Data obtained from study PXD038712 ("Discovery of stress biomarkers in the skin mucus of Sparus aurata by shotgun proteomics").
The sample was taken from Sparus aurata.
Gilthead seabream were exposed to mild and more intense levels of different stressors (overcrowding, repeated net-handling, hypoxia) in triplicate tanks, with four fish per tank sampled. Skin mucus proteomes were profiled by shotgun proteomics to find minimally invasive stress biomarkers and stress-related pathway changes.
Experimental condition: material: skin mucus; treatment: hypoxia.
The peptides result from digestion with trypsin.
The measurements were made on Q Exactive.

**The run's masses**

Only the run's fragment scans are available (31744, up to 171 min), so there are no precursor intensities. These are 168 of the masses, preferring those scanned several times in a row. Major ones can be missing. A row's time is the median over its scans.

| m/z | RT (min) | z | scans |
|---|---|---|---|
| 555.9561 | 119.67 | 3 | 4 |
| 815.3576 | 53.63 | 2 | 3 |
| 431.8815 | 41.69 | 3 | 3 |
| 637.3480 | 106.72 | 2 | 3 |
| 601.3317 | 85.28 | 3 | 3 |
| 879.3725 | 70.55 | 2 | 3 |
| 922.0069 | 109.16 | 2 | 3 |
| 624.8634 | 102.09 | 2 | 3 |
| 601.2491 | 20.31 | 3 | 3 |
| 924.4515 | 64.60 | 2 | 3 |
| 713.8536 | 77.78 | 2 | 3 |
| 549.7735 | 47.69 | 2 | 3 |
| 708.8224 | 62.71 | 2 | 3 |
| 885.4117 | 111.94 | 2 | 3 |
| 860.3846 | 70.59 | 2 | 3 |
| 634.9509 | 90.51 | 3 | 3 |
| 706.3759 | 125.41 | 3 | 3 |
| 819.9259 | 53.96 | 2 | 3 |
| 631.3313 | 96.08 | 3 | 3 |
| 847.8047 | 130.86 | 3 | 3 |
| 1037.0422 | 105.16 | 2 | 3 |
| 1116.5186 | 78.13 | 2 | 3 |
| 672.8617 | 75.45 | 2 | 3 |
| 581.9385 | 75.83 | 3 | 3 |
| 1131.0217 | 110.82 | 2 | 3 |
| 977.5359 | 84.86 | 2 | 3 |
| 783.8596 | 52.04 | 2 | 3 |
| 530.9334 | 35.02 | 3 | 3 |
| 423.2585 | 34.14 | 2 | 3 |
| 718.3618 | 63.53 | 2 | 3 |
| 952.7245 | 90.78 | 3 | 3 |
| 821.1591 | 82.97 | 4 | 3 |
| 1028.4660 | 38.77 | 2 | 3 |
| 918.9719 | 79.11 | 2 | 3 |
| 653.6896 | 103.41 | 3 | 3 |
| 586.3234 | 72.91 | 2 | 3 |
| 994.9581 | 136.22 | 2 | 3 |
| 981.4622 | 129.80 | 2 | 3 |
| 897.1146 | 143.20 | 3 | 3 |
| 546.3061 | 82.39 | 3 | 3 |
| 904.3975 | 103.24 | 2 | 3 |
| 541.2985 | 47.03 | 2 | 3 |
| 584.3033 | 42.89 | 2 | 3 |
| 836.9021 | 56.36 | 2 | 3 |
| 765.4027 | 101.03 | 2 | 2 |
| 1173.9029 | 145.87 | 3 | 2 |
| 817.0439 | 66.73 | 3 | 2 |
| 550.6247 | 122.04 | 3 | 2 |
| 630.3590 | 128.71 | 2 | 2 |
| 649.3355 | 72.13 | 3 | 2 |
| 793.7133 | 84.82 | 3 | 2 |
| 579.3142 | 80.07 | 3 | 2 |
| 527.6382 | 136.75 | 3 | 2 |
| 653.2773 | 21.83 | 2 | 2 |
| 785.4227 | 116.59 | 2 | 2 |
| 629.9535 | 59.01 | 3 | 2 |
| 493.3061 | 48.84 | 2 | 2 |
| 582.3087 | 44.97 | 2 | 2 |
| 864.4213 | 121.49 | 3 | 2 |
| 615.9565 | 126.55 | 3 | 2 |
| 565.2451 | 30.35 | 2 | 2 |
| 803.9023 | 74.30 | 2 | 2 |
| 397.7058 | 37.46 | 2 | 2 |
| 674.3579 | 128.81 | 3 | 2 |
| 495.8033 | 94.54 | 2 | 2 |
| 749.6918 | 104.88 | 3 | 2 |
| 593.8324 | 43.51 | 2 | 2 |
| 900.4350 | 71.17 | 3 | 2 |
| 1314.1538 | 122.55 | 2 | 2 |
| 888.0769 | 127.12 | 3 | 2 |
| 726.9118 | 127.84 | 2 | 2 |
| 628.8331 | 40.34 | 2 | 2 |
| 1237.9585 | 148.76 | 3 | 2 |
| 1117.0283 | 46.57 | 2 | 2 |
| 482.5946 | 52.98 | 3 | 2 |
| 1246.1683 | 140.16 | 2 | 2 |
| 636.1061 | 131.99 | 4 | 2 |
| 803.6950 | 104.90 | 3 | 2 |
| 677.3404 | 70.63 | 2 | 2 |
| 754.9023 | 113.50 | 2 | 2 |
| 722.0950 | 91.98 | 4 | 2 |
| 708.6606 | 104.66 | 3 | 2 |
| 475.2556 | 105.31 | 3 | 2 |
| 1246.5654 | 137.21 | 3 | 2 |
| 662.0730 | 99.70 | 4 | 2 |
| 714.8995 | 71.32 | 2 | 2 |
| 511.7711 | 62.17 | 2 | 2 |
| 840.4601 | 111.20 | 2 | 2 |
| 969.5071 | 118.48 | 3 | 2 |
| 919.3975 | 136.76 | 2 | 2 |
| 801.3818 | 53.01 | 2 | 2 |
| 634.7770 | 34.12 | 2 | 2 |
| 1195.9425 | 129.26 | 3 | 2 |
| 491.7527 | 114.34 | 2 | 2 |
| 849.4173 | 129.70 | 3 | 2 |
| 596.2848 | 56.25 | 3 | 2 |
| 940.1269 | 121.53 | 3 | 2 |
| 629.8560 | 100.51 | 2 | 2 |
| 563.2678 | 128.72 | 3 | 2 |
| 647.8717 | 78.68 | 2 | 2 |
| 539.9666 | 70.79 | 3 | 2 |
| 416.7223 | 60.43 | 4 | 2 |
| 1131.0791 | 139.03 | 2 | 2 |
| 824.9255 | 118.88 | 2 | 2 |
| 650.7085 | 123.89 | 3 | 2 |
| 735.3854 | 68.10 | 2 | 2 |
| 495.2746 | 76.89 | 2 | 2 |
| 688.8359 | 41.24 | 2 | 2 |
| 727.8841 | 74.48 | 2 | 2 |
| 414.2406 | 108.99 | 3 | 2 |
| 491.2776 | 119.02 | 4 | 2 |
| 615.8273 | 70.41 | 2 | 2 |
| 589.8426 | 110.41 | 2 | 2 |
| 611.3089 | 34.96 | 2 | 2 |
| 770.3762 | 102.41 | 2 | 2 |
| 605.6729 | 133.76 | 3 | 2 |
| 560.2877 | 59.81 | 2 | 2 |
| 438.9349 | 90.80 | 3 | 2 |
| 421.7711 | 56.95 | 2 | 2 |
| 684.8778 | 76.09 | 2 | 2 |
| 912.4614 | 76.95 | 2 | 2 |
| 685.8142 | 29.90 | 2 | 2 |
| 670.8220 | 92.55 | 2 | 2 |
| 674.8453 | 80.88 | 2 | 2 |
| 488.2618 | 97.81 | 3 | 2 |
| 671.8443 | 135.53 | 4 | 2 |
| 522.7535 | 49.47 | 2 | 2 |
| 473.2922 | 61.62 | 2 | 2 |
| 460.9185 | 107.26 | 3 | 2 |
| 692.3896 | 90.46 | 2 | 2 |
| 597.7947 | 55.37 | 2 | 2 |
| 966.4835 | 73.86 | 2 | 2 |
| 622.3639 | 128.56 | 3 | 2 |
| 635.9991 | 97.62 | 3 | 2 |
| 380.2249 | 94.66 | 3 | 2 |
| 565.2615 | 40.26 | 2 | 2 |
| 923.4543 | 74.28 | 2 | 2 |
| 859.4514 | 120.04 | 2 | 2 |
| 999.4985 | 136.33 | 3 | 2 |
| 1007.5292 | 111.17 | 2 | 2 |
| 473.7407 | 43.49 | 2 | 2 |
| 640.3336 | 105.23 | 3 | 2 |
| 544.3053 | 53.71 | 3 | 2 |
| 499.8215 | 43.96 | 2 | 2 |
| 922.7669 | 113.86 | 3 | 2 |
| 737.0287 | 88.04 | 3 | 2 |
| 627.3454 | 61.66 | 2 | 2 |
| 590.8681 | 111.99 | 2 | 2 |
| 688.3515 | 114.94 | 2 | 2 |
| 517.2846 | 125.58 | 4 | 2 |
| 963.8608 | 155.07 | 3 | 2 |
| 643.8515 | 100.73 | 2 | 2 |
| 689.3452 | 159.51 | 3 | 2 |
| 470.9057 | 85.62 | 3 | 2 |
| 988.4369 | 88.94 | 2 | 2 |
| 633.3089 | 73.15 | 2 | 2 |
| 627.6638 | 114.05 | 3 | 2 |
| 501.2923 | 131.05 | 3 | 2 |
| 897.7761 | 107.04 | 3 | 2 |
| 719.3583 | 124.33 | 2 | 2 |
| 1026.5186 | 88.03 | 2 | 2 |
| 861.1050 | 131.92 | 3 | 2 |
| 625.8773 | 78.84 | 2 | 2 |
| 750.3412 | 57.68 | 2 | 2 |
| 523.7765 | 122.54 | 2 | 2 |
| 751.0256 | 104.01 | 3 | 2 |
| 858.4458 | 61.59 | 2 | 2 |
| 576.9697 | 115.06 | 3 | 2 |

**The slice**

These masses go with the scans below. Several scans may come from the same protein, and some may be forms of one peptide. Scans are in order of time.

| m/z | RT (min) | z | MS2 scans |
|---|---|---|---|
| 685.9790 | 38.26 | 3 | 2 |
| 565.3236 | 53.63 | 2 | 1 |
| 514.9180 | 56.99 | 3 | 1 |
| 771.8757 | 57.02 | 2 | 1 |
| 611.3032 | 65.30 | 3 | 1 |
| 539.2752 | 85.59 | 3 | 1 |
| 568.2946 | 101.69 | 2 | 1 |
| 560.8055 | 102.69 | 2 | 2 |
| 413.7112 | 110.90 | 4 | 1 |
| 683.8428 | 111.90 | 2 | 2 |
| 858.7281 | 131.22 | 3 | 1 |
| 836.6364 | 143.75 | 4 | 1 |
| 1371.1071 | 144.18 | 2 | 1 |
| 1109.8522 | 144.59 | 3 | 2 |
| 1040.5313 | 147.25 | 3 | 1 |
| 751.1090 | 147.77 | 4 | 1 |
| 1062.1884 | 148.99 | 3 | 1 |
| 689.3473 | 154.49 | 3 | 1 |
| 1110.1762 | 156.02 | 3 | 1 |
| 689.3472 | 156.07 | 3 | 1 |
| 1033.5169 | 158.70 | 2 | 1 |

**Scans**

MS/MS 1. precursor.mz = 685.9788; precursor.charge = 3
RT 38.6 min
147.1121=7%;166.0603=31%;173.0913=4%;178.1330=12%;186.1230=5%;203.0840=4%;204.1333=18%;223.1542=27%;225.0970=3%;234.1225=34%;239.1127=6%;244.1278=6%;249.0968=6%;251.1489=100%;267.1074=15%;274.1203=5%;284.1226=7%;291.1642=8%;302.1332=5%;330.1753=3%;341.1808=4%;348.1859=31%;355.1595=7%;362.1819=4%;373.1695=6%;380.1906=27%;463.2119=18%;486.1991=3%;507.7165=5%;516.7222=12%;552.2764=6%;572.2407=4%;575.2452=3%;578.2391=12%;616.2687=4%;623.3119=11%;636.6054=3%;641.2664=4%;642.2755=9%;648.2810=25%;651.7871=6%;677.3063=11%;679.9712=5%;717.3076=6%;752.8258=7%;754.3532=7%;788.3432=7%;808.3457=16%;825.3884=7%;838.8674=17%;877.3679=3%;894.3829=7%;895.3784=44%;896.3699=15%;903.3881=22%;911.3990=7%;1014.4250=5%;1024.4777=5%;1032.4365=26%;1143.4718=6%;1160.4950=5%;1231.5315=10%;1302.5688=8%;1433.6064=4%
Fragment ions: 147.1121 [y1 +K], 204.1333 [y2 +G], 291.1642 [y3 +S], 348.1859 [y4 +G], 463.2119 [y5 +D], 578.2391 [y6 +D], 677.3063 [y7 +V], 808.3457 [y8 +M], 895.3784 [y9 +S], 1032.4365 [y10 +H], 516.7222 [y10++], 1160.4950 [y11 +Q], 1231.5315 [y12 +A], 616.2687 [y12++], 1302.5688 [y13 +A], 651.7871 [y13++], 1433.6064 [y14 +M], 717.3076 [y14++], 752.8258 [y15++ +A], 788.3432 [y16++ +A], 838.8674 [y17++ +T], 903.3881 [y18++ +E], 648.2810 [y19+++ +H], 251.1489 [b2 +LH], 380.1906 [b3 +E], 552.2764 [b5 +TA], 623.3119 [b6 +A], 754.3532 [b7 +M], 825.3884 [b8 +A], 1024.4777 [b10 +AQ], 186.1230 [y2-H2O], 330.1753 [y4-H2O], 877.3679 [y9-H2O], 1014.4250 [y10-H2O], 507.7165 [y10-H2O++], 1143.4718 [y11-NH3], 572.2407 [y11-NH3++], 894.3829 [y18-H2O++], 362.1819 [b3-H2O], 223.1542 [a2], 679.9712 [precursor-H2O+++], 173.0913 [internal-TA], 203.0840 [internal-AM], 225.0970 [internal-HS], 239.1127 [internal-HE-CO], 244.1278 [internal-TAA], 249.0968 [internal-HE-H2O], 267.1074 [internal-HE], 274.1203 [internal-AAM], 284.1226 [internal-ETA-H2O], 302.1332 [internal-ETA], 373.1695 [internal-ETAA]
Match: LHETAAMAAQHSMVDDGSGK
Conf.: 99%
Next best: none
Protein: Scinderin like a (scinla, A0A671V0U3)

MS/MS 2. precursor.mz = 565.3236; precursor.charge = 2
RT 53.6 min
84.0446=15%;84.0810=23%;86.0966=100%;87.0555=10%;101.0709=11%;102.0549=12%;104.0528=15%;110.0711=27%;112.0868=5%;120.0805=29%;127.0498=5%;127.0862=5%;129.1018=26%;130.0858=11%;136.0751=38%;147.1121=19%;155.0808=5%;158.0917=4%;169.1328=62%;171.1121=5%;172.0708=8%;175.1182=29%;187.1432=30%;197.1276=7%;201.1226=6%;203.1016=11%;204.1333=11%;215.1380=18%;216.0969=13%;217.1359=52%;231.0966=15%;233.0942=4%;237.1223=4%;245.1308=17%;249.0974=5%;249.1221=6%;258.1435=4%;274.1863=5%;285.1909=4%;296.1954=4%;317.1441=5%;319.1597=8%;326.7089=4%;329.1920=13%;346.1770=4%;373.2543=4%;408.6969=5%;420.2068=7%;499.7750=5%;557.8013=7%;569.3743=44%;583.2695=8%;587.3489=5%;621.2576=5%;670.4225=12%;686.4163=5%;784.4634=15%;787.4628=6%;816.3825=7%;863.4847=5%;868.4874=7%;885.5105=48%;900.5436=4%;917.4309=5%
Fragment ions: 175.1182 [y1 +R], 274.1863 [y2 +V], 373.2543 [y3 +V], 569.3743 [y5 +PV], 285.1909 [y5++], 670.4225 [y6 +T], 784.4634 [y7 +N], 885.5105 [y8 +T], 245.1308 [b2 +LM], 346.1770 [b3 +T], 158.0917 [y1-NH3], 326.7089 [y6-H2O++], 868.4874 [y8-NH3], 499.7750 [y9-H2O++], 217.1359 [a2], 169.1328 [internal-PV-CO], 197.1276 [internal-PV], 216.0969 [internal-TN], 233.0942 [internal-MT], 296.1954 [internal-PVV], 317.1441 [internal-TNT], 86.0966 [immonium L/I], 87.0555 [immonium N], 104.0528 [immonium M], 112.0868 [immonium R-NH3]
Match: LMTNTPVVVR
Conf.: 99%
Next best: none
Protein: Pyrroline-5-carboxylate reductase (pycr1a, A0A671YRW2)

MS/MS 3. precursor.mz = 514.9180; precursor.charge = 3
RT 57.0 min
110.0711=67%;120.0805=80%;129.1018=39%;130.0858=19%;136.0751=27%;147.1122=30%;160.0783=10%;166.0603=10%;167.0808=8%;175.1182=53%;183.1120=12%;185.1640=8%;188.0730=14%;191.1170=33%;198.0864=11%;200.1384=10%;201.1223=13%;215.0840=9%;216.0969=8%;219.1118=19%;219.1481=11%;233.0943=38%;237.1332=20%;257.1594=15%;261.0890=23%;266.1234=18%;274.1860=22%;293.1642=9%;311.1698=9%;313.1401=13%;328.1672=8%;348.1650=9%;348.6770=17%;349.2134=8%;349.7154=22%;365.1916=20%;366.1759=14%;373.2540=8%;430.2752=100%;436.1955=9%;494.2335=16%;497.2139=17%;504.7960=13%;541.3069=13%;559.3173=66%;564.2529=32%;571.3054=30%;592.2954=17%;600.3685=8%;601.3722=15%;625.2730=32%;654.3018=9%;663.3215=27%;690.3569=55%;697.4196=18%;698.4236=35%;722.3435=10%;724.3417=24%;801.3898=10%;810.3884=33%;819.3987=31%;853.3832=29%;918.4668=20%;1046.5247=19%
Fragment ions: 175.1182 [y1 +R], 274.1860 [y2 +V], 373.2540 [y3 +V], 430.2752 [y4 +G], 559.3173 [y5 +E], 690.3569 [y6 +M], 819.3987 [y7 +E], 918.4668 [y8 +V], 1046.5247 [y9 +Q], 592.2954 [y10++ +H], 261.0890 [b2 +ME], 497.2139 [b4 +VH], 625.2730 [b5 +Q], 313.1401 [b5++], 724.3417 [b6 +V], 853.3832 [b7 +E], 257.1594 [y2-NH3], 541.3069 [y5-H2O], 801.3898 [y7-H2O], 233.0943 [a2], 237.1332 [internal-VH], 266.1234 [internal-HQ], 348.1650 [internal-EVH-H2O], 365.1916 [internal-VHQ], 366.1759 [internal-EVH], 494.2335 [internal-EVHQ], 110.0711 [immonium H]
Match: MEVHQVEMEGVVR
Conf.: 99%
Next best: none
Protein: Caveolae associated protein 2b (A0A671YW72)

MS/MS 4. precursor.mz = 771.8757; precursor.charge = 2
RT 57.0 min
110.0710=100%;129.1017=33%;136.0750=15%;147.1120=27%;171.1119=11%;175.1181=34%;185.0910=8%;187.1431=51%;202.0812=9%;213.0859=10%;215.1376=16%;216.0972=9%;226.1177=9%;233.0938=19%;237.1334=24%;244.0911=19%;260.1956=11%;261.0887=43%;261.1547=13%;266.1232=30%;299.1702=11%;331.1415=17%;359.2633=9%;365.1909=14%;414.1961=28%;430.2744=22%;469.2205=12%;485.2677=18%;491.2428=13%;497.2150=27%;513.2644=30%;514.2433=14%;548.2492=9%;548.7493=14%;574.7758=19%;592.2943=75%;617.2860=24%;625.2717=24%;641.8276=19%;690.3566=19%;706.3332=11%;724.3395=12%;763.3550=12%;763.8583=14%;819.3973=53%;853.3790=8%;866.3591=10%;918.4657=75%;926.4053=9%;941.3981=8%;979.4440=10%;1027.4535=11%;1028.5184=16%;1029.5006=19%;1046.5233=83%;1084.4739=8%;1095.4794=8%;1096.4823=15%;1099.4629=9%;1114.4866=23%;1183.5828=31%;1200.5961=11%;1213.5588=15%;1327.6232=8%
The same neutral mass as scan 3, at another charge and at about the same time. The peaks in common include scan 3's b7, y1, y4, y6, y7, y8, y9 and y10++.
Fragment ions: 175.1181 [y1 +R], 430.2744 [y4 +GVV], 690.3566 [y6 +ME], 819.3973 [y7 +E], 918.4657 [y8 +V], 1046.5233 [y9 +Q], 1183.5828 [y10 +H], 592.2943 [y10++], 641.8276 [y11++ +V], 261.0887 [b2 +ME], 497.2150 [b4 +VH], 625.2717 [b5 +Q], 724.3395 [b6 +V], 853.3790 [b7 +E], 1028.5184 [y9-H2O], 1029.5006 [y9-NH3], 706.3332 [b6-H2O], 233.0938 [a2], 469.2205 [a4], 763.3550 [precursor-NH3++], 237.1334 [internal-VH], 266.1232 [internal-HQ], 365.1909 [internal-VHQ], 110.0710 [immonium H], 763.8583 [precursor-NH3++ iso1]
Match: MEVHQVEMEGVVR
Conf.: 99%
Next best: none
Protein: Caveolae associated protein 2b (A0A671YW72)

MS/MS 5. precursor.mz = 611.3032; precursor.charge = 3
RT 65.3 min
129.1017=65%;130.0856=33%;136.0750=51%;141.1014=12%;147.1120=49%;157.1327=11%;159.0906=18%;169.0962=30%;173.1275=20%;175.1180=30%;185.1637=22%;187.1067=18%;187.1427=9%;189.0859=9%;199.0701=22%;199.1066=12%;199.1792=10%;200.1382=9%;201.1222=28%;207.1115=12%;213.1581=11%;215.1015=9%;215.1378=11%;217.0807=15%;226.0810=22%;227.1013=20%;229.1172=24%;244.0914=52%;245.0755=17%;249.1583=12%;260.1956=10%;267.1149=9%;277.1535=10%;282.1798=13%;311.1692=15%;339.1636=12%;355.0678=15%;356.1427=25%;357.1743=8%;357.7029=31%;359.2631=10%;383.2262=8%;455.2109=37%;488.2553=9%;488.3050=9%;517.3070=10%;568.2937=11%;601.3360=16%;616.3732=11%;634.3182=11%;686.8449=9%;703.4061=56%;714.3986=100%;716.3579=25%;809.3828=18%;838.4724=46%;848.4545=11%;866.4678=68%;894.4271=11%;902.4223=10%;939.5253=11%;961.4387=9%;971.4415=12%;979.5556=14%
Fragment ions: 147.1120 [y1 +K], 260.1956 [y2 +I], 359.2631 [y3 +V], 488.3050 [y4 +E], 714.3986 [y6 +PE], 357.7029 [y6++], 488.2553 [b4], 601.3360 [b5 +I], 716.3579 [b6 +D], 902.4223 [b8 +EG], 129.1017 [y1-H2O], 130.0856 [y1-NH3], 971.4415 [b9-H2O], 356.1427 [internal-EPE], 455.2109 [internal-PEEV], 568.2937 [internal-PEEVI]
Match: KVEMIDEGSEPEEVIK
Conf.: 99%
Next best: none
Protein: Scinderin like a (scinla, A0A671V0U3)

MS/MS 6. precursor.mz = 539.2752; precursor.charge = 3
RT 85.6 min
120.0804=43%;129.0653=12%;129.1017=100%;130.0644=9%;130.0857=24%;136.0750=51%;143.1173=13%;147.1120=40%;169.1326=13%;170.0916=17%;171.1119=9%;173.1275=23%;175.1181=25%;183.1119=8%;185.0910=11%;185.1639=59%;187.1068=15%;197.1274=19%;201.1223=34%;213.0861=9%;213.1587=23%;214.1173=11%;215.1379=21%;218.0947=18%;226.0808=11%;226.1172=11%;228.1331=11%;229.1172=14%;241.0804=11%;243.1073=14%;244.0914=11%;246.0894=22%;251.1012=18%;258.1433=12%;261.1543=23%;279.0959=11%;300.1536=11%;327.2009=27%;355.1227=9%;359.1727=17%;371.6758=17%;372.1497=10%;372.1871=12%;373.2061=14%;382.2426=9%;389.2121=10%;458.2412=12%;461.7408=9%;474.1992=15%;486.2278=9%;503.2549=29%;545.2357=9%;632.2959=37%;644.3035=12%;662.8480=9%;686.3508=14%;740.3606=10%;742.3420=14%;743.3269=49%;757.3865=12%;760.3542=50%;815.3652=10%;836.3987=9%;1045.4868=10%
Fragment ions: 147.1120 [y1 +K], 261.1543 [y2 +N], 389.2121 [y3 +Q], 503.2549 [y4 +N], 632.2959 [y5 +E], 760.3542 [y6 +Q], 1045.4868 [y9 +DAV], 213.1587 [b2 +LV], 327.2009 [b3 +N], 458.2412 [b4 +M], 686.3508 [b6 +LD], 757.3865 [b7 +A], 129.1017 [y1-H2O], 130.0857 [y1-NH3], 372.1871 [y3-NH3], 486.2278 [y4-NH3], 742.3420 [y6-H2O], 743.3269 [y6-NH3], 371.6758 [y6-H2O++], 740.3606 [b7-NH3], 185.1639 [a2], 300.1536 [internal-LDA], 359.1727 [internal-NML], 372.1497 [internal-QEN], 474.1992 [internal-NMLD]
Match: LVNMLDAVQENQNK
Conf.: 99%
Next best: none
Protein: Caveolae associated protein 2b (A0A671YW72)

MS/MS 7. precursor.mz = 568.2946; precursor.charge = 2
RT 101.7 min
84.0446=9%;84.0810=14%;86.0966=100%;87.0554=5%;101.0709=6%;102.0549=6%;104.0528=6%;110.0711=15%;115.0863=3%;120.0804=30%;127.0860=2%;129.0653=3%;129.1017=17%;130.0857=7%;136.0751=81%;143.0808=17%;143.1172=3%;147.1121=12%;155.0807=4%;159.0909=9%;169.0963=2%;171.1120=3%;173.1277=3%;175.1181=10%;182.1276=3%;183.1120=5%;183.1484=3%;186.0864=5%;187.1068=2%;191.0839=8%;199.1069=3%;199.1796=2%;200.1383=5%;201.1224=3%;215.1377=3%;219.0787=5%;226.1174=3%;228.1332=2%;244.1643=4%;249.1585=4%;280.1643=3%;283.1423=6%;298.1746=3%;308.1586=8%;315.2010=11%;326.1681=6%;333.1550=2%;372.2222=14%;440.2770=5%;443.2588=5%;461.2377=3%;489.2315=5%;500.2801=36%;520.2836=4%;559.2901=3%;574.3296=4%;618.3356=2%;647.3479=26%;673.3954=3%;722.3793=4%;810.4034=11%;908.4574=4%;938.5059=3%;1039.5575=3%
Fragment ions: 147.1121 [y1 +K], 315.2010 [y3 +PA], 372.2222 [y4 +G], 443.2588 [y5 +A], 500.2801 [y6 +G], 647.3479 [y7 +F], 810.4034 [y8 +Y], 326.1681 [b3 +(-17.03)-QTI], 489.2315 [b4 +Y], 129.1017 [y1-H2O], 130.0857 [y1-NH3], 200.1383 [y2-H2O], 201.1224 [y2-NH3], 308.1586 [b3-H2O], 84.0446 [a1], 298.1746 [a3], 461.2377 [a4], 559.2901 [precursor-H2O++], 127.0860 [internal-GP-CO], 129.0653 [internal-GA], 155.0807 [internal-GP], 169.0963 [internal-PA], 186.0864 [internal-GAG], 215.1377 [internal-TI], 226.1174 [internal-AGP], 333.1550 [internal-FGAG], 84.0810 [immonium K-NH3], 86.0966 [immonium L/I], 101.0709 [immonium Q], 120.0804 [immonium F], 136.0751 [immonium Y]
Match: (-17.03)-QTIYFGAGPAK
Conf.: 99%
Next best: none
Protein: Phosphoserine aminotransferase (PSAT1, A0A671XPG8)

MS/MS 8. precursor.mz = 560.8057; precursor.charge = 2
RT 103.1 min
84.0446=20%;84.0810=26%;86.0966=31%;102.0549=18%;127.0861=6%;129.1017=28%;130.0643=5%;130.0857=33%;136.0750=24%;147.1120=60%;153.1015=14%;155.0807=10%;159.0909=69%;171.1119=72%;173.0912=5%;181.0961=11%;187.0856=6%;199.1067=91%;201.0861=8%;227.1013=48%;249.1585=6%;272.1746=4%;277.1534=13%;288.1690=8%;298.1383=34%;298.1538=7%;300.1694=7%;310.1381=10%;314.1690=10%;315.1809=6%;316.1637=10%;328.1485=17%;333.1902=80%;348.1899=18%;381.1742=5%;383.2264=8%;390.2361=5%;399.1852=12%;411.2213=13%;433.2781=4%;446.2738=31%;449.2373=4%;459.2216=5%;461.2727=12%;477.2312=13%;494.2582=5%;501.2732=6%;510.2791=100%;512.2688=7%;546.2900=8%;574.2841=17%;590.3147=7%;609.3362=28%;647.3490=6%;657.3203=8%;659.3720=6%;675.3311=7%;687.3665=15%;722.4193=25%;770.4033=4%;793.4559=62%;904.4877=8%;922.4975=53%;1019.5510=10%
Fragment ions: 147.1120 [y1 +K], 333.1902 [y2 +W], 446.2738 [y3 +L], 609.3362 [y4 +Y], 722.4193 [y5 +L], 793.4559 [y6 +A], 922.4975 [y7 +E], 1019.5510 [y8 +P], 510.2791 [y8++], 199.1067 [b2 +TP], 328.1485 [b3 +E], 399.1852 [b4 +A], 512.2688 [b5 +L], 675.3311 [b6 +Y], 129.1017 [y1-H2O], 130.0857 [y1-NH3], 315.1809 [y2-H2O], 316.1637 [y2-NH3], 904.4877 [y7-H2O], 501.2732 [y8-H2O++], 181.0961 [b2-H2O], 310.1381 [b3-H2O], 381.1742 [b4-H2O], 494.2582 [b5-H2O], 657.3203 [b6-H2O], 770.4033 [b7-H2O], 171.1119 [a2], 173.0912 [internal-EA-CO], 201.0861 [internal-EA], 227.1013 [internal-PE], 249.1585 [internal-LY-CO], 272.1746 [internal-LW-CO], 277.1534 [internal-LY], 298.1383 [internal-PEA], 300.1694 [internal-LW], 314.1690 [internal-EAL], 348.1899 [internal-ALY], 390.2361 [internal-LYL], 411.2213 [internal-PEAL], 461.2727 [internal-ALYL], 477.2312 [internal-EALY], 574.2841 [internal-PEALY], 687.3665 [internal-PEALYL], 84.0446 [immonium E-H2O], 84.0810 [immonium K-NH3], 86.0966 [immonium L/I], 102.0549 [immonium E], 136.0750 [immonium Y], 159.0909 [immonium W]
Match: TPEALYLWK
Conf.: 99%
Next best: none
Protein: Scinderin like a (scinla, A0A671V0U3)

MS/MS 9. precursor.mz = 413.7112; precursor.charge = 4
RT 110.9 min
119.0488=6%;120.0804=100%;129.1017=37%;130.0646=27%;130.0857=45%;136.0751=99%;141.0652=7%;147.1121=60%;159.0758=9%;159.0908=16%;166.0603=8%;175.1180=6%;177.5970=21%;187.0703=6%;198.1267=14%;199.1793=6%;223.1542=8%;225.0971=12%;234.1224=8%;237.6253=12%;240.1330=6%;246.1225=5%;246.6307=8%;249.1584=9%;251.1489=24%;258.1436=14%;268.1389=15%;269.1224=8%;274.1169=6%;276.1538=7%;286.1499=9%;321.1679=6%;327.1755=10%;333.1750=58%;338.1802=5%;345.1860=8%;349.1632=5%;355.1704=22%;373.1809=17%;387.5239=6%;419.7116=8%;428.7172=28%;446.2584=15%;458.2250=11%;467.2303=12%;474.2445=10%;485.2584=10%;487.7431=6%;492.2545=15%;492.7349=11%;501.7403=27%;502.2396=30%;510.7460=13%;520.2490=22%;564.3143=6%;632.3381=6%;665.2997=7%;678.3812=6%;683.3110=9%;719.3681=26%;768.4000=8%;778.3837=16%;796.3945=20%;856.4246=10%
Fragment ions: 147.1121 [y1 +K], 276.1538 [y2 +E], 333.1750 [y3 +G], 446.2584 [y4 +L], 632.3381 [y5 +W], 719.3681 [y6 +S], 856.4246 [y7 +H], 428.7172 [y7++], 485.2584 [y8++ +L], 286.1499 [b2 +ER], 373.1809 [b3 +S], 520.2490 [b4 +F], 683.3110 [b5 +Y], 796.3945 [b6 +L], 467.2303 [b7++ +H], 510.7460 [b8++ +S], 129.1017 [y1-H2O], 130.0857 [y1-NH3], 258.1436 [y2-H2O], 419.7116 [y7-H2O++], 268.1389 [b2-H2O], 269.1224 [b2-NH3], 355.1704 [b3-H2O], 502.2396 [b4-H2O], 665.2997 [b5-H2O], 778.3837 [b6-H2O], 458.2250 [b7-H2O++], 501.7403 [b8-H2O++], 345.1860 [a3], 492.2545 [a4], 768.4000 [a6], 159.0758 [internal-GE-CO], 187.0703 [internal-GE], 223.1542 [internal-LH-CO], 225.0971 [internal-HS], 246.1225 [internal-SW-CO], 251.1489 [internal-LH], 274.1169 [internal-SW], 338.1802 [internal-LHS], 120.0804 [immonium F], 136.0751 [immonium Y], 159.0908 [immonium W]
Match: ERSFYLHSWLGEK
Conf.: 99%
Next best: none
Protein: Scinderin like a (scinla, A0A671V0U3)

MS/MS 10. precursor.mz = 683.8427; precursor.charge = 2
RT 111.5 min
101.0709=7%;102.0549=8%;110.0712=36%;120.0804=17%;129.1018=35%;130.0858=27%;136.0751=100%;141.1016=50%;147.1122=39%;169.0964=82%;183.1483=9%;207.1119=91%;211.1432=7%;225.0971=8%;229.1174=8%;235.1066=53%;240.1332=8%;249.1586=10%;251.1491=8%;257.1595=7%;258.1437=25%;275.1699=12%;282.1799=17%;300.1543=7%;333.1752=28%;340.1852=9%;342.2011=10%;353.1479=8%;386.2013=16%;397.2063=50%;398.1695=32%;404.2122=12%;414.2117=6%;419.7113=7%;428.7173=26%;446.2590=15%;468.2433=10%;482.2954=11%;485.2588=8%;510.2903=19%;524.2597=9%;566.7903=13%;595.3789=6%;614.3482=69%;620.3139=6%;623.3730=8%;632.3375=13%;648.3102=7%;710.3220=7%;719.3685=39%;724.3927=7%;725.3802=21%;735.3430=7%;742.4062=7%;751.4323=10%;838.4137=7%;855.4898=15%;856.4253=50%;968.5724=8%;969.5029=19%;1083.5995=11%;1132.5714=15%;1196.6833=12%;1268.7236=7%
Compared with scan 9, the neutral mass is about 285.14 Da lighter. The peaks in common include scan 9's y1, y3, y4, y5, y6, y7, y7++ and y8++. Shifted by that mass: that scan's b4 to 235.1066 (b2 here), b5 to 398.1695 (b3 here).
Fragment ions: 147.1122 [y1 +K], 333.1752 [y3 +GE], 446.2590 [y4 +L], 632.3375 [y5 +W], 719.3685 [y6 +S], 856.4253 [y7 +H], 428.7173 [y7++], 969.5029 [y8 +L], 485.2588 [y8++], 1132.5714 [y9 +Y], 566.7903 [y9++], 235.1066 [b2 +SF], 398.1695 [b3 +Y], 648.3102 [b5 +LH], 735.3430 [b6 +S], 129.1018 [y1-H2O], 130.0858 [y1-NH3], 258.1437 [y2-H2O], 838.4137 [y7-H2O], 419.7113 [y7-H2O++], 207.1119 [a2], 620.3139 [a5], 225.0971 [internal-HS], 251.1491 [internal-LH], 300.1543 [internal-LGE], 414.2117 [internal-YLH], 524.2597 [internal-LHSW], 102.0549 [immonium E], 110.0712 [immonium H], 120.0804 [immonium F], 136.0751 [immonium Y]
Match: SFYLHSWLGEK
Conf.: 99%
Next best: none
Protein: Scinderin like a (scinla, A0A671V0U3)

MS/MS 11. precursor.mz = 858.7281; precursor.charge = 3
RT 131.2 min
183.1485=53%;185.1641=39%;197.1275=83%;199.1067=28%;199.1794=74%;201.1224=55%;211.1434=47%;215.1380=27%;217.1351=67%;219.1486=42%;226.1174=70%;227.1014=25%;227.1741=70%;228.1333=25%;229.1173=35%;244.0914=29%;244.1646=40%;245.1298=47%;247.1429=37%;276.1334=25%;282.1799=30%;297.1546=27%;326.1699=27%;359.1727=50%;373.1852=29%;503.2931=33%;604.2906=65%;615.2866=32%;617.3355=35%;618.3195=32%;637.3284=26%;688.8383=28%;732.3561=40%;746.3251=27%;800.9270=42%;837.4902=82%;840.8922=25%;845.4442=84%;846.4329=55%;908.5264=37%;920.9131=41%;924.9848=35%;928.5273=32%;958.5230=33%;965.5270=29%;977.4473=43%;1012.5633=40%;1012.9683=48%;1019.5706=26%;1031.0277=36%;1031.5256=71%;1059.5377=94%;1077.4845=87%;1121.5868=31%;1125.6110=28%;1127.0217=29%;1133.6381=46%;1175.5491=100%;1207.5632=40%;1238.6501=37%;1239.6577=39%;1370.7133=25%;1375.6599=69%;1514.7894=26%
Fragment ions: 503.2931 [y5], 617.3355 [y6 +N], 732.3561 [y7 +D], 845.4442 [y8 +L], 958.5230 [y9 +I], 1121.5868 [y10 +Y], 245.1298 [b2 +PF], 373.1852 [b3 +Q], 615.2866 [b5 +QN], 746.3251 [b6 +M], 1077.4845 [b9 +LSM], 217.1351 [a2]
Match: PFQQNMLSMSEC(+57.02)YILDNGGNKK
Conf.: 99%
Next best: none
Protein: Scinderin like a (scinla, A0A671V0U3)

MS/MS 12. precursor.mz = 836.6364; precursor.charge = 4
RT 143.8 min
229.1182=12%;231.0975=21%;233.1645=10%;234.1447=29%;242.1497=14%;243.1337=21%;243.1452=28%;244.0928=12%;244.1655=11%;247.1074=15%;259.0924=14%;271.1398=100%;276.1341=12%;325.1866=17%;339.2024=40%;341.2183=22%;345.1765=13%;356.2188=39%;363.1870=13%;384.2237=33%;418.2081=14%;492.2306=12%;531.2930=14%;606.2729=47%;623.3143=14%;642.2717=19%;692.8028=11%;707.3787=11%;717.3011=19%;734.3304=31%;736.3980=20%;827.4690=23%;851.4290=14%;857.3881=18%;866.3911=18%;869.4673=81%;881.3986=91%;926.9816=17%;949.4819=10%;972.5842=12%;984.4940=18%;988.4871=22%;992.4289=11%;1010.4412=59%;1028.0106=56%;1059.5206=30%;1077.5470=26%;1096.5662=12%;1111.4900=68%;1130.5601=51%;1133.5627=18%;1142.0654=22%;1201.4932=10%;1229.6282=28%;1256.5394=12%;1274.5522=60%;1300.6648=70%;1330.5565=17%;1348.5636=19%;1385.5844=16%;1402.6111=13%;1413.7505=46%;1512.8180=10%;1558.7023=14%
Fragment ions: 234.1447 [y2 +SK], 363.1870 [y3 +E], 492.2306 [y4 +E], 606.2729 [y5 +N], 734.3304 [y6 +Q], 881.3986 [y7 +F], 1010.4412 [y8 +E], 1111.4900 [y9 +T], 1274.5522 [y10 +Y], 1402.6111 [y11 +Q], 271.1398 [b4], 384.2237 [b5 +I], 531.2930 [b6 +F], 866.3911 [b17++], 345.1765 [y3-H2O], 717.3011 [y6-NH3], 992.4289 [y8-H2O], 1256.5394 [y10-H2O], 1385.5844 [y11-NH3], 692.8028 [y11-H2O++], 857.3881 [b17-H2O++], 243.1452 [a4], 229.1182 [internal-LD], 231.0975 [internal-TE], 242.1497 [internal-QL], 244.0928 [internal-NE], 259.0924 [internal-EE], 276.1341 [internal-FQ], 339.2024 [internal-PIQ]
Match: GAAAIFMM(+15.99)QLDDHLGGSPIQYTEFQNEESK
Conf.: 60%
Next best: GAAAIFM(+15.99)MQLDDHLGGSPIQYTEFQNEESK [30%]
Protein: Scinderin like a (scinla, A0A671V0U3)

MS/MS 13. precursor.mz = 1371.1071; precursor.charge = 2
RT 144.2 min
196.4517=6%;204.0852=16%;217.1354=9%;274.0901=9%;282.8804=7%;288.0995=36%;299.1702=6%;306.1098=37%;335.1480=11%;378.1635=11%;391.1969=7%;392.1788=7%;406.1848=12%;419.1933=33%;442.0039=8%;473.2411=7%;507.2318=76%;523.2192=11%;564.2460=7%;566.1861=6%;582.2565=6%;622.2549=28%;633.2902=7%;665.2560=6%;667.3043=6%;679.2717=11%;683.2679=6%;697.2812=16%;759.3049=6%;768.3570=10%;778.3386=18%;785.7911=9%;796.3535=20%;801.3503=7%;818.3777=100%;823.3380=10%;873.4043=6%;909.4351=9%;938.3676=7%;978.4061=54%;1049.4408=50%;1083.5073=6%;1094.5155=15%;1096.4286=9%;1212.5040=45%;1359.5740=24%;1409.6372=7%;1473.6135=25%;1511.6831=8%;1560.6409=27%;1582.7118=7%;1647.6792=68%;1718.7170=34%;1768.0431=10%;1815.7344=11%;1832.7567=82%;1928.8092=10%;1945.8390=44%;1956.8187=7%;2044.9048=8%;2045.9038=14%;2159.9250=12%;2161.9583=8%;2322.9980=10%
Fragment ions: 335.1480 [y2 +C(+57.02)R], 406.1848 [y3 +A], 507.2318 [y4 +T], 622.2549 [y5 +D], 818.3777 [y7 +PV], 978.4061 [y8 +C(+57.02)], 1049.4408 [y9 +A], 1212.5040 [y10 +Y], 1359.5740 [y11 +F], 1473.6135 [y12 +N], 1560.6409 [y13 +S], 1647.6792 [y14 +S], 1718.7170 [y15 +A], 1832.7567 [y16 +N], 1945.8390 [y17 +I], 2044.9048 [y18 +V], 2159.9250 [y19 +D], 2322.9980 [y20 +Y], 306.1098 [b3 +SSM], 419.1933 [b4 +I], 582.2565 [b5 +Y], 697.2812 [b6 +D], 796.3535 [b7 +V], 909.4351 [b8 +I], 1094.5155 [b10 +NA], 801.3503 [y7-NH3], 1815.7344 [y16-NH3], 1928.8092 [y17-NH3], 288.0995 [b3-H2O], 564.2460 [b5-H2O], 679.2717 [b6-H2O], 778.3386 [b7-H2O], 1511.6831 [b14-H2O], 391.1969 [a4], 768.3570 [a7], 299.1702 [internal-INA], 378.1635 [internal-YDV], 392.1788 [internal-IYD], 523.2192 [internal-MIYD], 2045.9038 [y18 iso1]
Match: SSMIYDVINASSNFYAC(+57.02)PVDTAC(+57.02)R
Conf.: 99%
Next best: none
Protein: Phosphoserine aminotransferase (PSAT1, A0A671XPG8)

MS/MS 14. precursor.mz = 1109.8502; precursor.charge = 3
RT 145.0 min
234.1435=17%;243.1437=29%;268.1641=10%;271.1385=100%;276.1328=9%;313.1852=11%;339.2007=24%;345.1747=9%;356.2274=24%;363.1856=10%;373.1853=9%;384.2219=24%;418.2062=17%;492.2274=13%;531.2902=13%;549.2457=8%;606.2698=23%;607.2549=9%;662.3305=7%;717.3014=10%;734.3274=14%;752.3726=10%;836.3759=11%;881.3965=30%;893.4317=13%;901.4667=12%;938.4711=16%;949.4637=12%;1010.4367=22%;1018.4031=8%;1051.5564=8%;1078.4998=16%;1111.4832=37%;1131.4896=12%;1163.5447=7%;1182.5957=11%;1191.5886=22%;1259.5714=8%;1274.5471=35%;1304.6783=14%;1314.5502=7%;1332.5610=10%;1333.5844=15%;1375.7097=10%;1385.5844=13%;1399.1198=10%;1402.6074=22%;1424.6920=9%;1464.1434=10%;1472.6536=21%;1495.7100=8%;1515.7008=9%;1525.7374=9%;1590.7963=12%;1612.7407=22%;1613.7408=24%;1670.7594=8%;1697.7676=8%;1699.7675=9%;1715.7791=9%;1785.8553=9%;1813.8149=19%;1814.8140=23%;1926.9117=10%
Fragment ions: 234.1435 [y2 +SK], 363.1856 [y3 +E], 492.2274 [y4 +E], 606.2698 [y5 +N], 734.3274 [y6 +Q], 881.3965 [y7 +F], 1010.4367 [y8 +E], 1111.4832 [y9 +T], 1274.5471 [y10 +Y], 1402.6074 [y11 +Q], 1515.7008 [y12 +I], 1612.7407 [y13 +P], 1699.7675 [y14 +S], 1813.8149 [y16 +GG], 1926.9117 [y17 +L], 1399.1198 [y24++], 1472.6536 [y25++ +F], 271.1385 [b4], 384.2219 [b5 +I], 531.2902 [b6 +F], 662.3305 [b7 +M], 1715.7791 [b17], 345.1747 [y3-H2O], 717.3014 [y6-NH3], 1385.5844 [y11-NH3], 1259.5714 [y22-NH3++], 1464.1434 [y25-NH3++], 1697.7676 [b17-H2O], 243.1437 [a4], 356.2274 [a5], 276.1328 [internal-FQ], 339.2007 [internal-PIQ], 373.1853 [internal-MQL], 1613.7408 [y13 iso1], 1814.8140 [y16 iso1]
Match: GAAAIFMMQLDDHLGGSPIQYTEFQNEESK
Conf.: 99%
Next best: none
Protein: Scinderin like a (scinla, A0A671V0U3)

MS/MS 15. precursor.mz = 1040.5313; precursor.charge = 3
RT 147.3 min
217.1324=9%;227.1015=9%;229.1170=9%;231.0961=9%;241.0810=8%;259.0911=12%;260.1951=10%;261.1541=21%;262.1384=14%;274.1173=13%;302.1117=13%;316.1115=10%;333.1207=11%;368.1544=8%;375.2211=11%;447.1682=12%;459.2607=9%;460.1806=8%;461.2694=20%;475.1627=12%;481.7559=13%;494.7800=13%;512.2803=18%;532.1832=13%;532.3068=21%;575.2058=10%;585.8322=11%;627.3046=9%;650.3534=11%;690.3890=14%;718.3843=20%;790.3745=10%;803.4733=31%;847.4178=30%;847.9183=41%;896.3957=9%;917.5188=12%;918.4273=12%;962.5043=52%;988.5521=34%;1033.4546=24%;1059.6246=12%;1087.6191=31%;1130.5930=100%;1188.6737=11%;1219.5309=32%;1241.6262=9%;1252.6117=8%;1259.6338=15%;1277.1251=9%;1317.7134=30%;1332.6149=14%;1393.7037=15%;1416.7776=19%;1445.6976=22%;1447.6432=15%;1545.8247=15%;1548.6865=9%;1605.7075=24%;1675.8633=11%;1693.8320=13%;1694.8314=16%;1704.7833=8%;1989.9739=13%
Fragment ions: 261.1541 [y3 +GGK], 461.2694 [y5 +SL], 532.3068 [y6 +A], 718.3843 [y7 +W], 962.5043 [y9 +PF], 481.7559 [y9++], 1130.5930 [y11 +PA], 1259.6338 [y12 +E], 1445.6976 [y14 +GE], 690.3890 [b6], 803.4733 [b7 +L], 917.5188 [b9 +GG], 459.2607 [b9++], 988.5521 [b10 +A], 494.7800 [b10++], 1087.6191 [b11 +V], 1188.6737 [b12 +T], 1317.7134 [b13 +E], 1416.7776 [b14 +V], 1545.8247 [b15 +E], 1989.9739 [b19], 1241.6262 [y12-H2O], 585.8322 [b12-H2O++], 650.3534 [b13-H2O++], 1059.6246 [a11], 227.1015 [internal-EP], 229.1170 [internal-EV], 231.0961 [internal-TE], 241.0810 [internal-EE-H2O], 259.0911 [internal-EE], 316.1115 [internal-EEG]
Match: RYVASLLGGAVTEVEEGEEPAPFWASLGGK
Conf.: 99%
Next best: none
Protein: Scinderin like a (scinla, A0A671V0U3)

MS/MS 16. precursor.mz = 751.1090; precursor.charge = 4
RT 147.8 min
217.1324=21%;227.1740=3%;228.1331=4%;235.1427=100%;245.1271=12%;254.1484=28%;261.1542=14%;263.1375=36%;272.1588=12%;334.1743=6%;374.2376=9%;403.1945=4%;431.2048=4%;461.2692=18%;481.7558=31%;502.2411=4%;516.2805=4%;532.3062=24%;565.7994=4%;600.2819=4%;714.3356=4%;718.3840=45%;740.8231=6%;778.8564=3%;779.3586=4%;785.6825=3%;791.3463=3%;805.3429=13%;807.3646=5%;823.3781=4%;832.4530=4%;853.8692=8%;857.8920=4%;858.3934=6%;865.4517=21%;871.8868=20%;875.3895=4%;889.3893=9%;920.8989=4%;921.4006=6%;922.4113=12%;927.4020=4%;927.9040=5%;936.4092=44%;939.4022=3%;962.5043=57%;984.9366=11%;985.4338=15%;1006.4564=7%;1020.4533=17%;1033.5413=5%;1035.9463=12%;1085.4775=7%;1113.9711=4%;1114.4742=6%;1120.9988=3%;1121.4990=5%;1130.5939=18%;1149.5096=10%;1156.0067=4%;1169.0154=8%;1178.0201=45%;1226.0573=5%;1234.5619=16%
Compared with scan 15, the neutral mass is about 118.17 Da lighter. The peaks in common include scan 15's y3, y5, y6, y7, y9, y9++ and y11.
Fragment ions: 261.1542 [y3 +GGK], 374.2376 [y4 +L], 461.2692 [y5 +S], 532.3062 [y6 +A], 718.3840 [y7 +W], 865.4517 [y8 +F], 962.5043 [y9 +P], 481.7558 [y9++], 1033.5413 [y10 +A], 1130.5939 [y11 +P], 565.7994 [y11++], 920.8989 [y17++], 1035.9463 [y19++ +TE], 1085.4775 [y20++ +V], 1120.9988 [y21++ +A], 1149.5096 [y22++ +G], 1178.0201 [y23++ +G], 1234.5619 [y24++ +L], 263.1375 [b2 +YV], 334.1743 [b3 +A], 832.4530 [b9], 779.3586 [y15-NH3++], 1169.0154 [y23-H2O++], 1226.0573 [y24-NH3++], 245.1271 [b2-H2O], 403.1945 [b4-H2O], 516.2805 [b5-H2O], 235.1427 [a2], 227.1740 [internal-LL], 228.1331 [internal-LGG], 254.1484 [internal-ASL-H2O], 272.1588 [internal-ASL], 431.2048 [internal-PFW], 502.2411 [internal-APFW], 921.4006 [y17++ iso1], 1121.4990 [y21++ iso1]
Match: YVASLLGGAVTEVEEGEEPAPFWASLGGK, carrying a calcium ion in place of two protons (+37.947 Da) at an undetermined site
Conf.: 90%
Next best: none
Protein: Scinderin like a (scinla, A0A671V0U3)

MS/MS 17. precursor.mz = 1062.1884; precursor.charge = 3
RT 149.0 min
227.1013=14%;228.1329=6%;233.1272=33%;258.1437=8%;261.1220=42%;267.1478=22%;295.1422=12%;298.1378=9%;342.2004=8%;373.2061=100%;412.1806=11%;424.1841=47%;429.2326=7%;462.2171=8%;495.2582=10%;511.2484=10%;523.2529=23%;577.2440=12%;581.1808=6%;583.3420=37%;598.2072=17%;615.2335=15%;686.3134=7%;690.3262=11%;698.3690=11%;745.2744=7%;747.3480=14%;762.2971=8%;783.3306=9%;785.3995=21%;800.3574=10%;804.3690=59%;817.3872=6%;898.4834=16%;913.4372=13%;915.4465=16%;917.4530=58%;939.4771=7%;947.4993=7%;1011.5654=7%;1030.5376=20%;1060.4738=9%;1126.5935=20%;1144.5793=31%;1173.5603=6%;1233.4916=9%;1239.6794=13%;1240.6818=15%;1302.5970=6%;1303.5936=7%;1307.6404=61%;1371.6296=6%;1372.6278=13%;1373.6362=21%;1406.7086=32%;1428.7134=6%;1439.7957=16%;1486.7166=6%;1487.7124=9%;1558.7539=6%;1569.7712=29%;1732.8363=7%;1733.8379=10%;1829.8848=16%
Fragment ions: 373.2061 [y3 +PEK], 583.3420 [y5 +PI], 698.3690 [y6 +D], 785.3995 [y7 +S], 898.4834 [y8 +L], 1011.5654 [y9 +I], 1126.5935 [y10 +D], 1239.6794 [y11 +L], 1439.7957 [y13 +SI], 615.2335 [b6], 762.2971 [b7 +F], 1233.4916 [b12], 258.1437 [y2-H2O], 598.2072 [b6-NH3], 745.2744 [b7-NH3], 298.1378 [internal-PAE], 342.2004 [internal-ILD], 412.1806 [internal-PAEN], 429.2326 [internal-SILD], 511.2484 [internal-PAENV], 1240.6818 [y11 iso1]
Match: GDNDNVFGDTPTPAENVSILDILSDPIPEK with an M+2 precursor
Conf.: 85%
Next best: none
Protein: Phosphatidylinositol transfer protein cytoplasmic 1b (pitpnc1b, A0A671XKD9)

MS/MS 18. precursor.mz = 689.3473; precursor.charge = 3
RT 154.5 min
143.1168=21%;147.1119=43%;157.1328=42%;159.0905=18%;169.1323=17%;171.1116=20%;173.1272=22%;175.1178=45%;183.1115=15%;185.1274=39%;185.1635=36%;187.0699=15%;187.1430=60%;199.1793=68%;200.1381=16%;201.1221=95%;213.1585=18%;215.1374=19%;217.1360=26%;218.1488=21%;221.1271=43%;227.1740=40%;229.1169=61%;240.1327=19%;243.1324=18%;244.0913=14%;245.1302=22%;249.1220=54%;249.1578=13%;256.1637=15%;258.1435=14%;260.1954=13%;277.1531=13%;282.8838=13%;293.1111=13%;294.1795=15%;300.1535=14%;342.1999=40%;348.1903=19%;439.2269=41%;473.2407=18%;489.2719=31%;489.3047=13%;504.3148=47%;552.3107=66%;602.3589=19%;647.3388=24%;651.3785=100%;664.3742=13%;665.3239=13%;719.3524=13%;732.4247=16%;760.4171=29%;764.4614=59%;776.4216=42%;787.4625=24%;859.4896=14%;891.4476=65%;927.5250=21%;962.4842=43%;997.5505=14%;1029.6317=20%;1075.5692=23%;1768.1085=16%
Fragment ions: 175.1178 [y1 +R], 439.2269 [y3 +YT], 552.3107 [y4 +L], 651.3785 [y5 +V], 764.4614 [y6 +I], 927.5250 [y7 +Y], 185.1274 [b2 +AL], 157.1328 [a2], 244.0913 [internal-GDA], 348.1903 [internal-AYI], 489.3047 [internal-YIVL]
Match: ALQGSFYEGDAYIVLYTR
Conf.: 90%
Next best: none
Protein: Scinderin like a (scinla, A0A671V0U3)

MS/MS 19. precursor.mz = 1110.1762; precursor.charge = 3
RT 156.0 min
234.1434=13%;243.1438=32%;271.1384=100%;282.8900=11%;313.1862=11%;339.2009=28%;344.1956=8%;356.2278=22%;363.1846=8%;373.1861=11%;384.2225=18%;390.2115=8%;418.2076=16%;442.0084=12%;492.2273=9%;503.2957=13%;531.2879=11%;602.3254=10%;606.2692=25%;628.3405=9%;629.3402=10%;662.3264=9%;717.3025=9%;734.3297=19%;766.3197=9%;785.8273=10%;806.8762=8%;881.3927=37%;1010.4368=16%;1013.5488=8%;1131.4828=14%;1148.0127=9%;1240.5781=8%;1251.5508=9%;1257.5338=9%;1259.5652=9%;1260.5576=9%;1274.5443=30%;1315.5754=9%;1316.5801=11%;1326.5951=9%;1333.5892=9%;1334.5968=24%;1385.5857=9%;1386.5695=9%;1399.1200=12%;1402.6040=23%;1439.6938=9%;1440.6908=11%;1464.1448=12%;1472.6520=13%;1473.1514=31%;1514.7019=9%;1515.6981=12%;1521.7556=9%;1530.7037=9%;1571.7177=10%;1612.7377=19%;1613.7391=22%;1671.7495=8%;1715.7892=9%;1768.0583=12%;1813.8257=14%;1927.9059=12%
Fragment ions: 234.1434 [y2 +SK], 363.1846 [y3 +E], 492.2273 [y4 +E], 606.2692 [y5 +N], 734.3297 [y6 +Q], 881.3927 [y7 +F], 1010.4368 [y8 +E], 1274.5443 [y10 +YT], 1402.6040 [y11 +Q], 1515.6981 [y12 +I], 1612.7377 [y13 +P], 806.8762 [y13++], 1813.8257 [y16 +GGS], 1333.5892 [y23++], 1399.1200 [y24++ +M], 1472.6520 [y25++ +F], 271.1384 [b4], 384.2225 [b5 +I], 531.2879 [b6 +F], 662.3264 [b7 +M], 1514.7019 [b14], 1571.7177 [b15 +G], 1715.7892 [b17 +GS], 717.3025 [y6-NH3], 1257.5338 [y10-NH3], 1385.5857 [y11-NH3], 1259.5652 [y22-NH3++], 1464.1448 [y25-NH3++], 243.1438 [a4], 356.2278 [a5], 503.2957 [a6], 339.2009 [internal-PIQ], 373.1861 [internal-MQL], 1473.1514 [y25++ iso1], 1613.7391 [y13 iso1]
Match: GAAAIFMMQLDDHLGGSPIQYTEFQNEESK with an M+1 precursor
Conf.: 90%
Next best: none
Protein: Scinderin like a (scinla, A0A671V0U3)

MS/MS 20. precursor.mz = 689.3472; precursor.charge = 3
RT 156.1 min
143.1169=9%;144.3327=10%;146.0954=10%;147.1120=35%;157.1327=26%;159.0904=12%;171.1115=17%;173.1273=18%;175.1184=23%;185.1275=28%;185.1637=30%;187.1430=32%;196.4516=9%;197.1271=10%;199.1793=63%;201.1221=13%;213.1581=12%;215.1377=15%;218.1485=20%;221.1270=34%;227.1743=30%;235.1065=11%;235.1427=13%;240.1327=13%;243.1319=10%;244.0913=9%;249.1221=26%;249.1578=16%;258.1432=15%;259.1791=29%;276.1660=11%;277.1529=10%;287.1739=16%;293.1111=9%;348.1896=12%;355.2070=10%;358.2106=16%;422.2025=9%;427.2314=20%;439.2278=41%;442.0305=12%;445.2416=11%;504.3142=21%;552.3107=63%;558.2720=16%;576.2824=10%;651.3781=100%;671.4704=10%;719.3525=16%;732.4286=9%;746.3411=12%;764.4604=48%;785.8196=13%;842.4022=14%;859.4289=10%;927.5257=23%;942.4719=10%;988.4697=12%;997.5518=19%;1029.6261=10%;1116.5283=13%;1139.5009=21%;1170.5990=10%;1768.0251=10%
Same precursor as scan 18, but 2 min later. Shared peaks include scan 18's b2, y1, y3, y4, y5, y6 and y7.
Fragment ions: 175.1184 [y1 +R], 276.1660 [y2 +T], 439.2278 [y3 +Y], 552.3107 [y4 +L], 651.3781 [y5 +V], 764.4604 [y6 +I], 927.5257 [y7 +Y], 1170.5990 [y10 +GDA], 185.1275 [b2 +AL], 1139.5009 [b11], 422.2025 [y3-NH3], 157.1327 [a2], 244.0913 [internal-GDA], 348.1896 [internal-AYI]
Match: ALQGSFYEGDAYIVLYTR
Conf.: 99%
Next best: none
Protein: Scinderin like a (scinla, A0A671V0U3)

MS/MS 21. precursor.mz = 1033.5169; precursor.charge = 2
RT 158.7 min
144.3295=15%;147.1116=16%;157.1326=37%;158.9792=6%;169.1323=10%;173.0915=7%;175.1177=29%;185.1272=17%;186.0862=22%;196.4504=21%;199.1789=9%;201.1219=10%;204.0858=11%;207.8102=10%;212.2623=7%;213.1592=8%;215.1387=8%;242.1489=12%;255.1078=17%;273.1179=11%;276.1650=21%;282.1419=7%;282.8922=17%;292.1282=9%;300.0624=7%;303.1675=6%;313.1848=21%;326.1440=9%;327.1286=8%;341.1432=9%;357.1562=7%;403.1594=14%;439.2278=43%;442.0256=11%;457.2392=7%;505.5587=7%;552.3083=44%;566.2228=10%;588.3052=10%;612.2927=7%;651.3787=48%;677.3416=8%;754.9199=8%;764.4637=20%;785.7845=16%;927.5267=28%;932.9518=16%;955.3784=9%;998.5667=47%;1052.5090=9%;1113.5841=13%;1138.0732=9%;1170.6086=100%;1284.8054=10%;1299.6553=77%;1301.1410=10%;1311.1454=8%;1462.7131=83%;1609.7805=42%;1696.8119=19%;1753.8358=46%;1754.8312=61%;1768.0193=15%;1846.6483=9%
The same neutral mass as scan 20, in a different charge state, but 3 min later. Recurring here: that scan's y1, y2, y3, y4, y5, y6, y7 and y10.
Fragment ions: 175.1177 [y1 +R], 276.1650 [y2 +T], 439.2278 [y3 +Y], 552.3083 [y4 +L], 651.3787 [y5 +V], 764.4637 [y6 +I], 927.5267 [y7 +Y], 998.5667 [y8 +A], 1113.5841 [y9 +D], 1170.6086 [y10 +G], 1299.6553 [y11 +E], 1462.7131 [y12 +Y], 1609.7805 [y13 +F], 1696.8119 [y14 +S], 1753.8358 [y15 +G], 185.1272 [b2 +AL], 313.1848 [b3 +Q], 457.2392 [b5 +GS], 157.1326 [a2], 186.0862 [internal-QG], 213.1592 [internal-IV], 242.1489 [internal-LQ], 255.1078 [internal-QGS-H2O], 273.1179 [internal-QGS], 292.1282 [internal-GSF], 1754.8312 [y15 iso1]
Match: ALQGSFYEGDAYIVLYTR
Conf.: 99%
Next best: none
Protein: Scinderin like a (scinla, A0A671V0U3)

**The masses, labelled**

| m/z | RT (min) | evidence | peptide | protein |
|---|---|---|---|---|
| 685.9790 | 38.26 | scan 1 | LHETAAMAAQHSMVDDGSGK | scinla |
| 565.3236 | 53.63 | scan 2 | LMTNTPVVVR | pycr1a |
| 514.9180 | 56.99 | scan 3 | MEVHQVEMEGVVR | Caveolae associated protein 2b (A0A671YW72) |
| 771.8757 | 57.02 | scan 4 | MEVHQVEMEGVVR | Caveolae associated protein 2b (A0A671YW72) |
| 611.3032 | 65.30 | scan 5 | KVEMIDEGSEPEEVIK | scinla |
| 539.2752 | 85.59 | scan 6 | LVNMLDAVQENQNK | Caveolae associated protein 2b (A0A671YW72) |
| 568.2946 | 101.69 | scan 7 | (-17.03)-QTIYFGAGPAK | PSAT1 |
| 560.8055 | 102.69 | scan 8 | TPEALYLWK | scinla |
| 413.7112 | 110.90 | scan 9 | ERSFYLHSWLGEK | scinla |
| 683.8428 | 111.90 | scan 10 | SFYLHSWLGEK | scinla |
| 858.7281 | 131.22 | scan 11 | PFQQNMLSMSEC(+57.02)YILDNGGNKK | scinla |
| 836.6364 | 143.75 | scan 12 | GAAAIFMM(+15.99)QLDDHLGGSPIQYTEFQNEESK (site uncertain) | scinla |
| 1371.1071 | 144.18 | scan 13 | SSMIYDVINASSNFYAC(+57.02)PVDTAC(+57.02)R | PSAT1 |
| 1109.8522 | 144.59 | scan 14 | GAAAIFMMQLDDHLGGSPIQYTEFQNEESK | scinla |
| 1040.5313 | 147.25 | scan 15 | RYVASLLGGAVTEVEEGEEPAPFWASLGGK | scinla |
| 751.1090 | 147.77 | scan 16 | YVASLLGGAVTEVEEGEEPAPFWASLGGK with a calcium ion in place of two protons (+37.947 Da); the site is not settled | scinla |
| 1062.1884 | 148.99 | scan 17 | GDNDNVFGDTPTPAENVSILDILSDPIPEK with an M+2 precursor | pitpnc1b |
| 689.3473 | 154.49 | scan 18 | ALQGSFYEGDAYIVLYTR | scinla |
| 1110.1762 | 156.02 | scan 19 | GAAAIFMMQLDDHLGGSPIQYTEFQNEESK with an M+1 precursor | scinla |
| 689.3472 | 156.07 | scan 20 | ALQGSFYEGDAYIVLYTR | scinla |
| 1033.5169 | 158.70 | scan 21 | ALQGSFYEGDAYIVLYTR | scinla |

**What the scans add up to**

- Scans 1, 5, 8, 9, 10, 11, 12, 14, 15, 16, 18, 19, 20 and 21: 10 peptides of Scinderin like a (scinla, A0A671V0U3). These scans cover residues 32-62, 69-98, 200-215, 249-270, 355-374, 526-534 and 547-576 of its 716 residues.
- Scans 3, 4 and 6: 2 peptides of Caveolae associated protein 2b (A0A671YW72). These scans cover residues 67-93 of its 187 residues.
- Scans 7 and 13: 2 peptides of Phosphoserine aminotransferase (PSAT1, A0A671XPG8). These scans cover residues 5-15 and 274-297 of its 368 residues.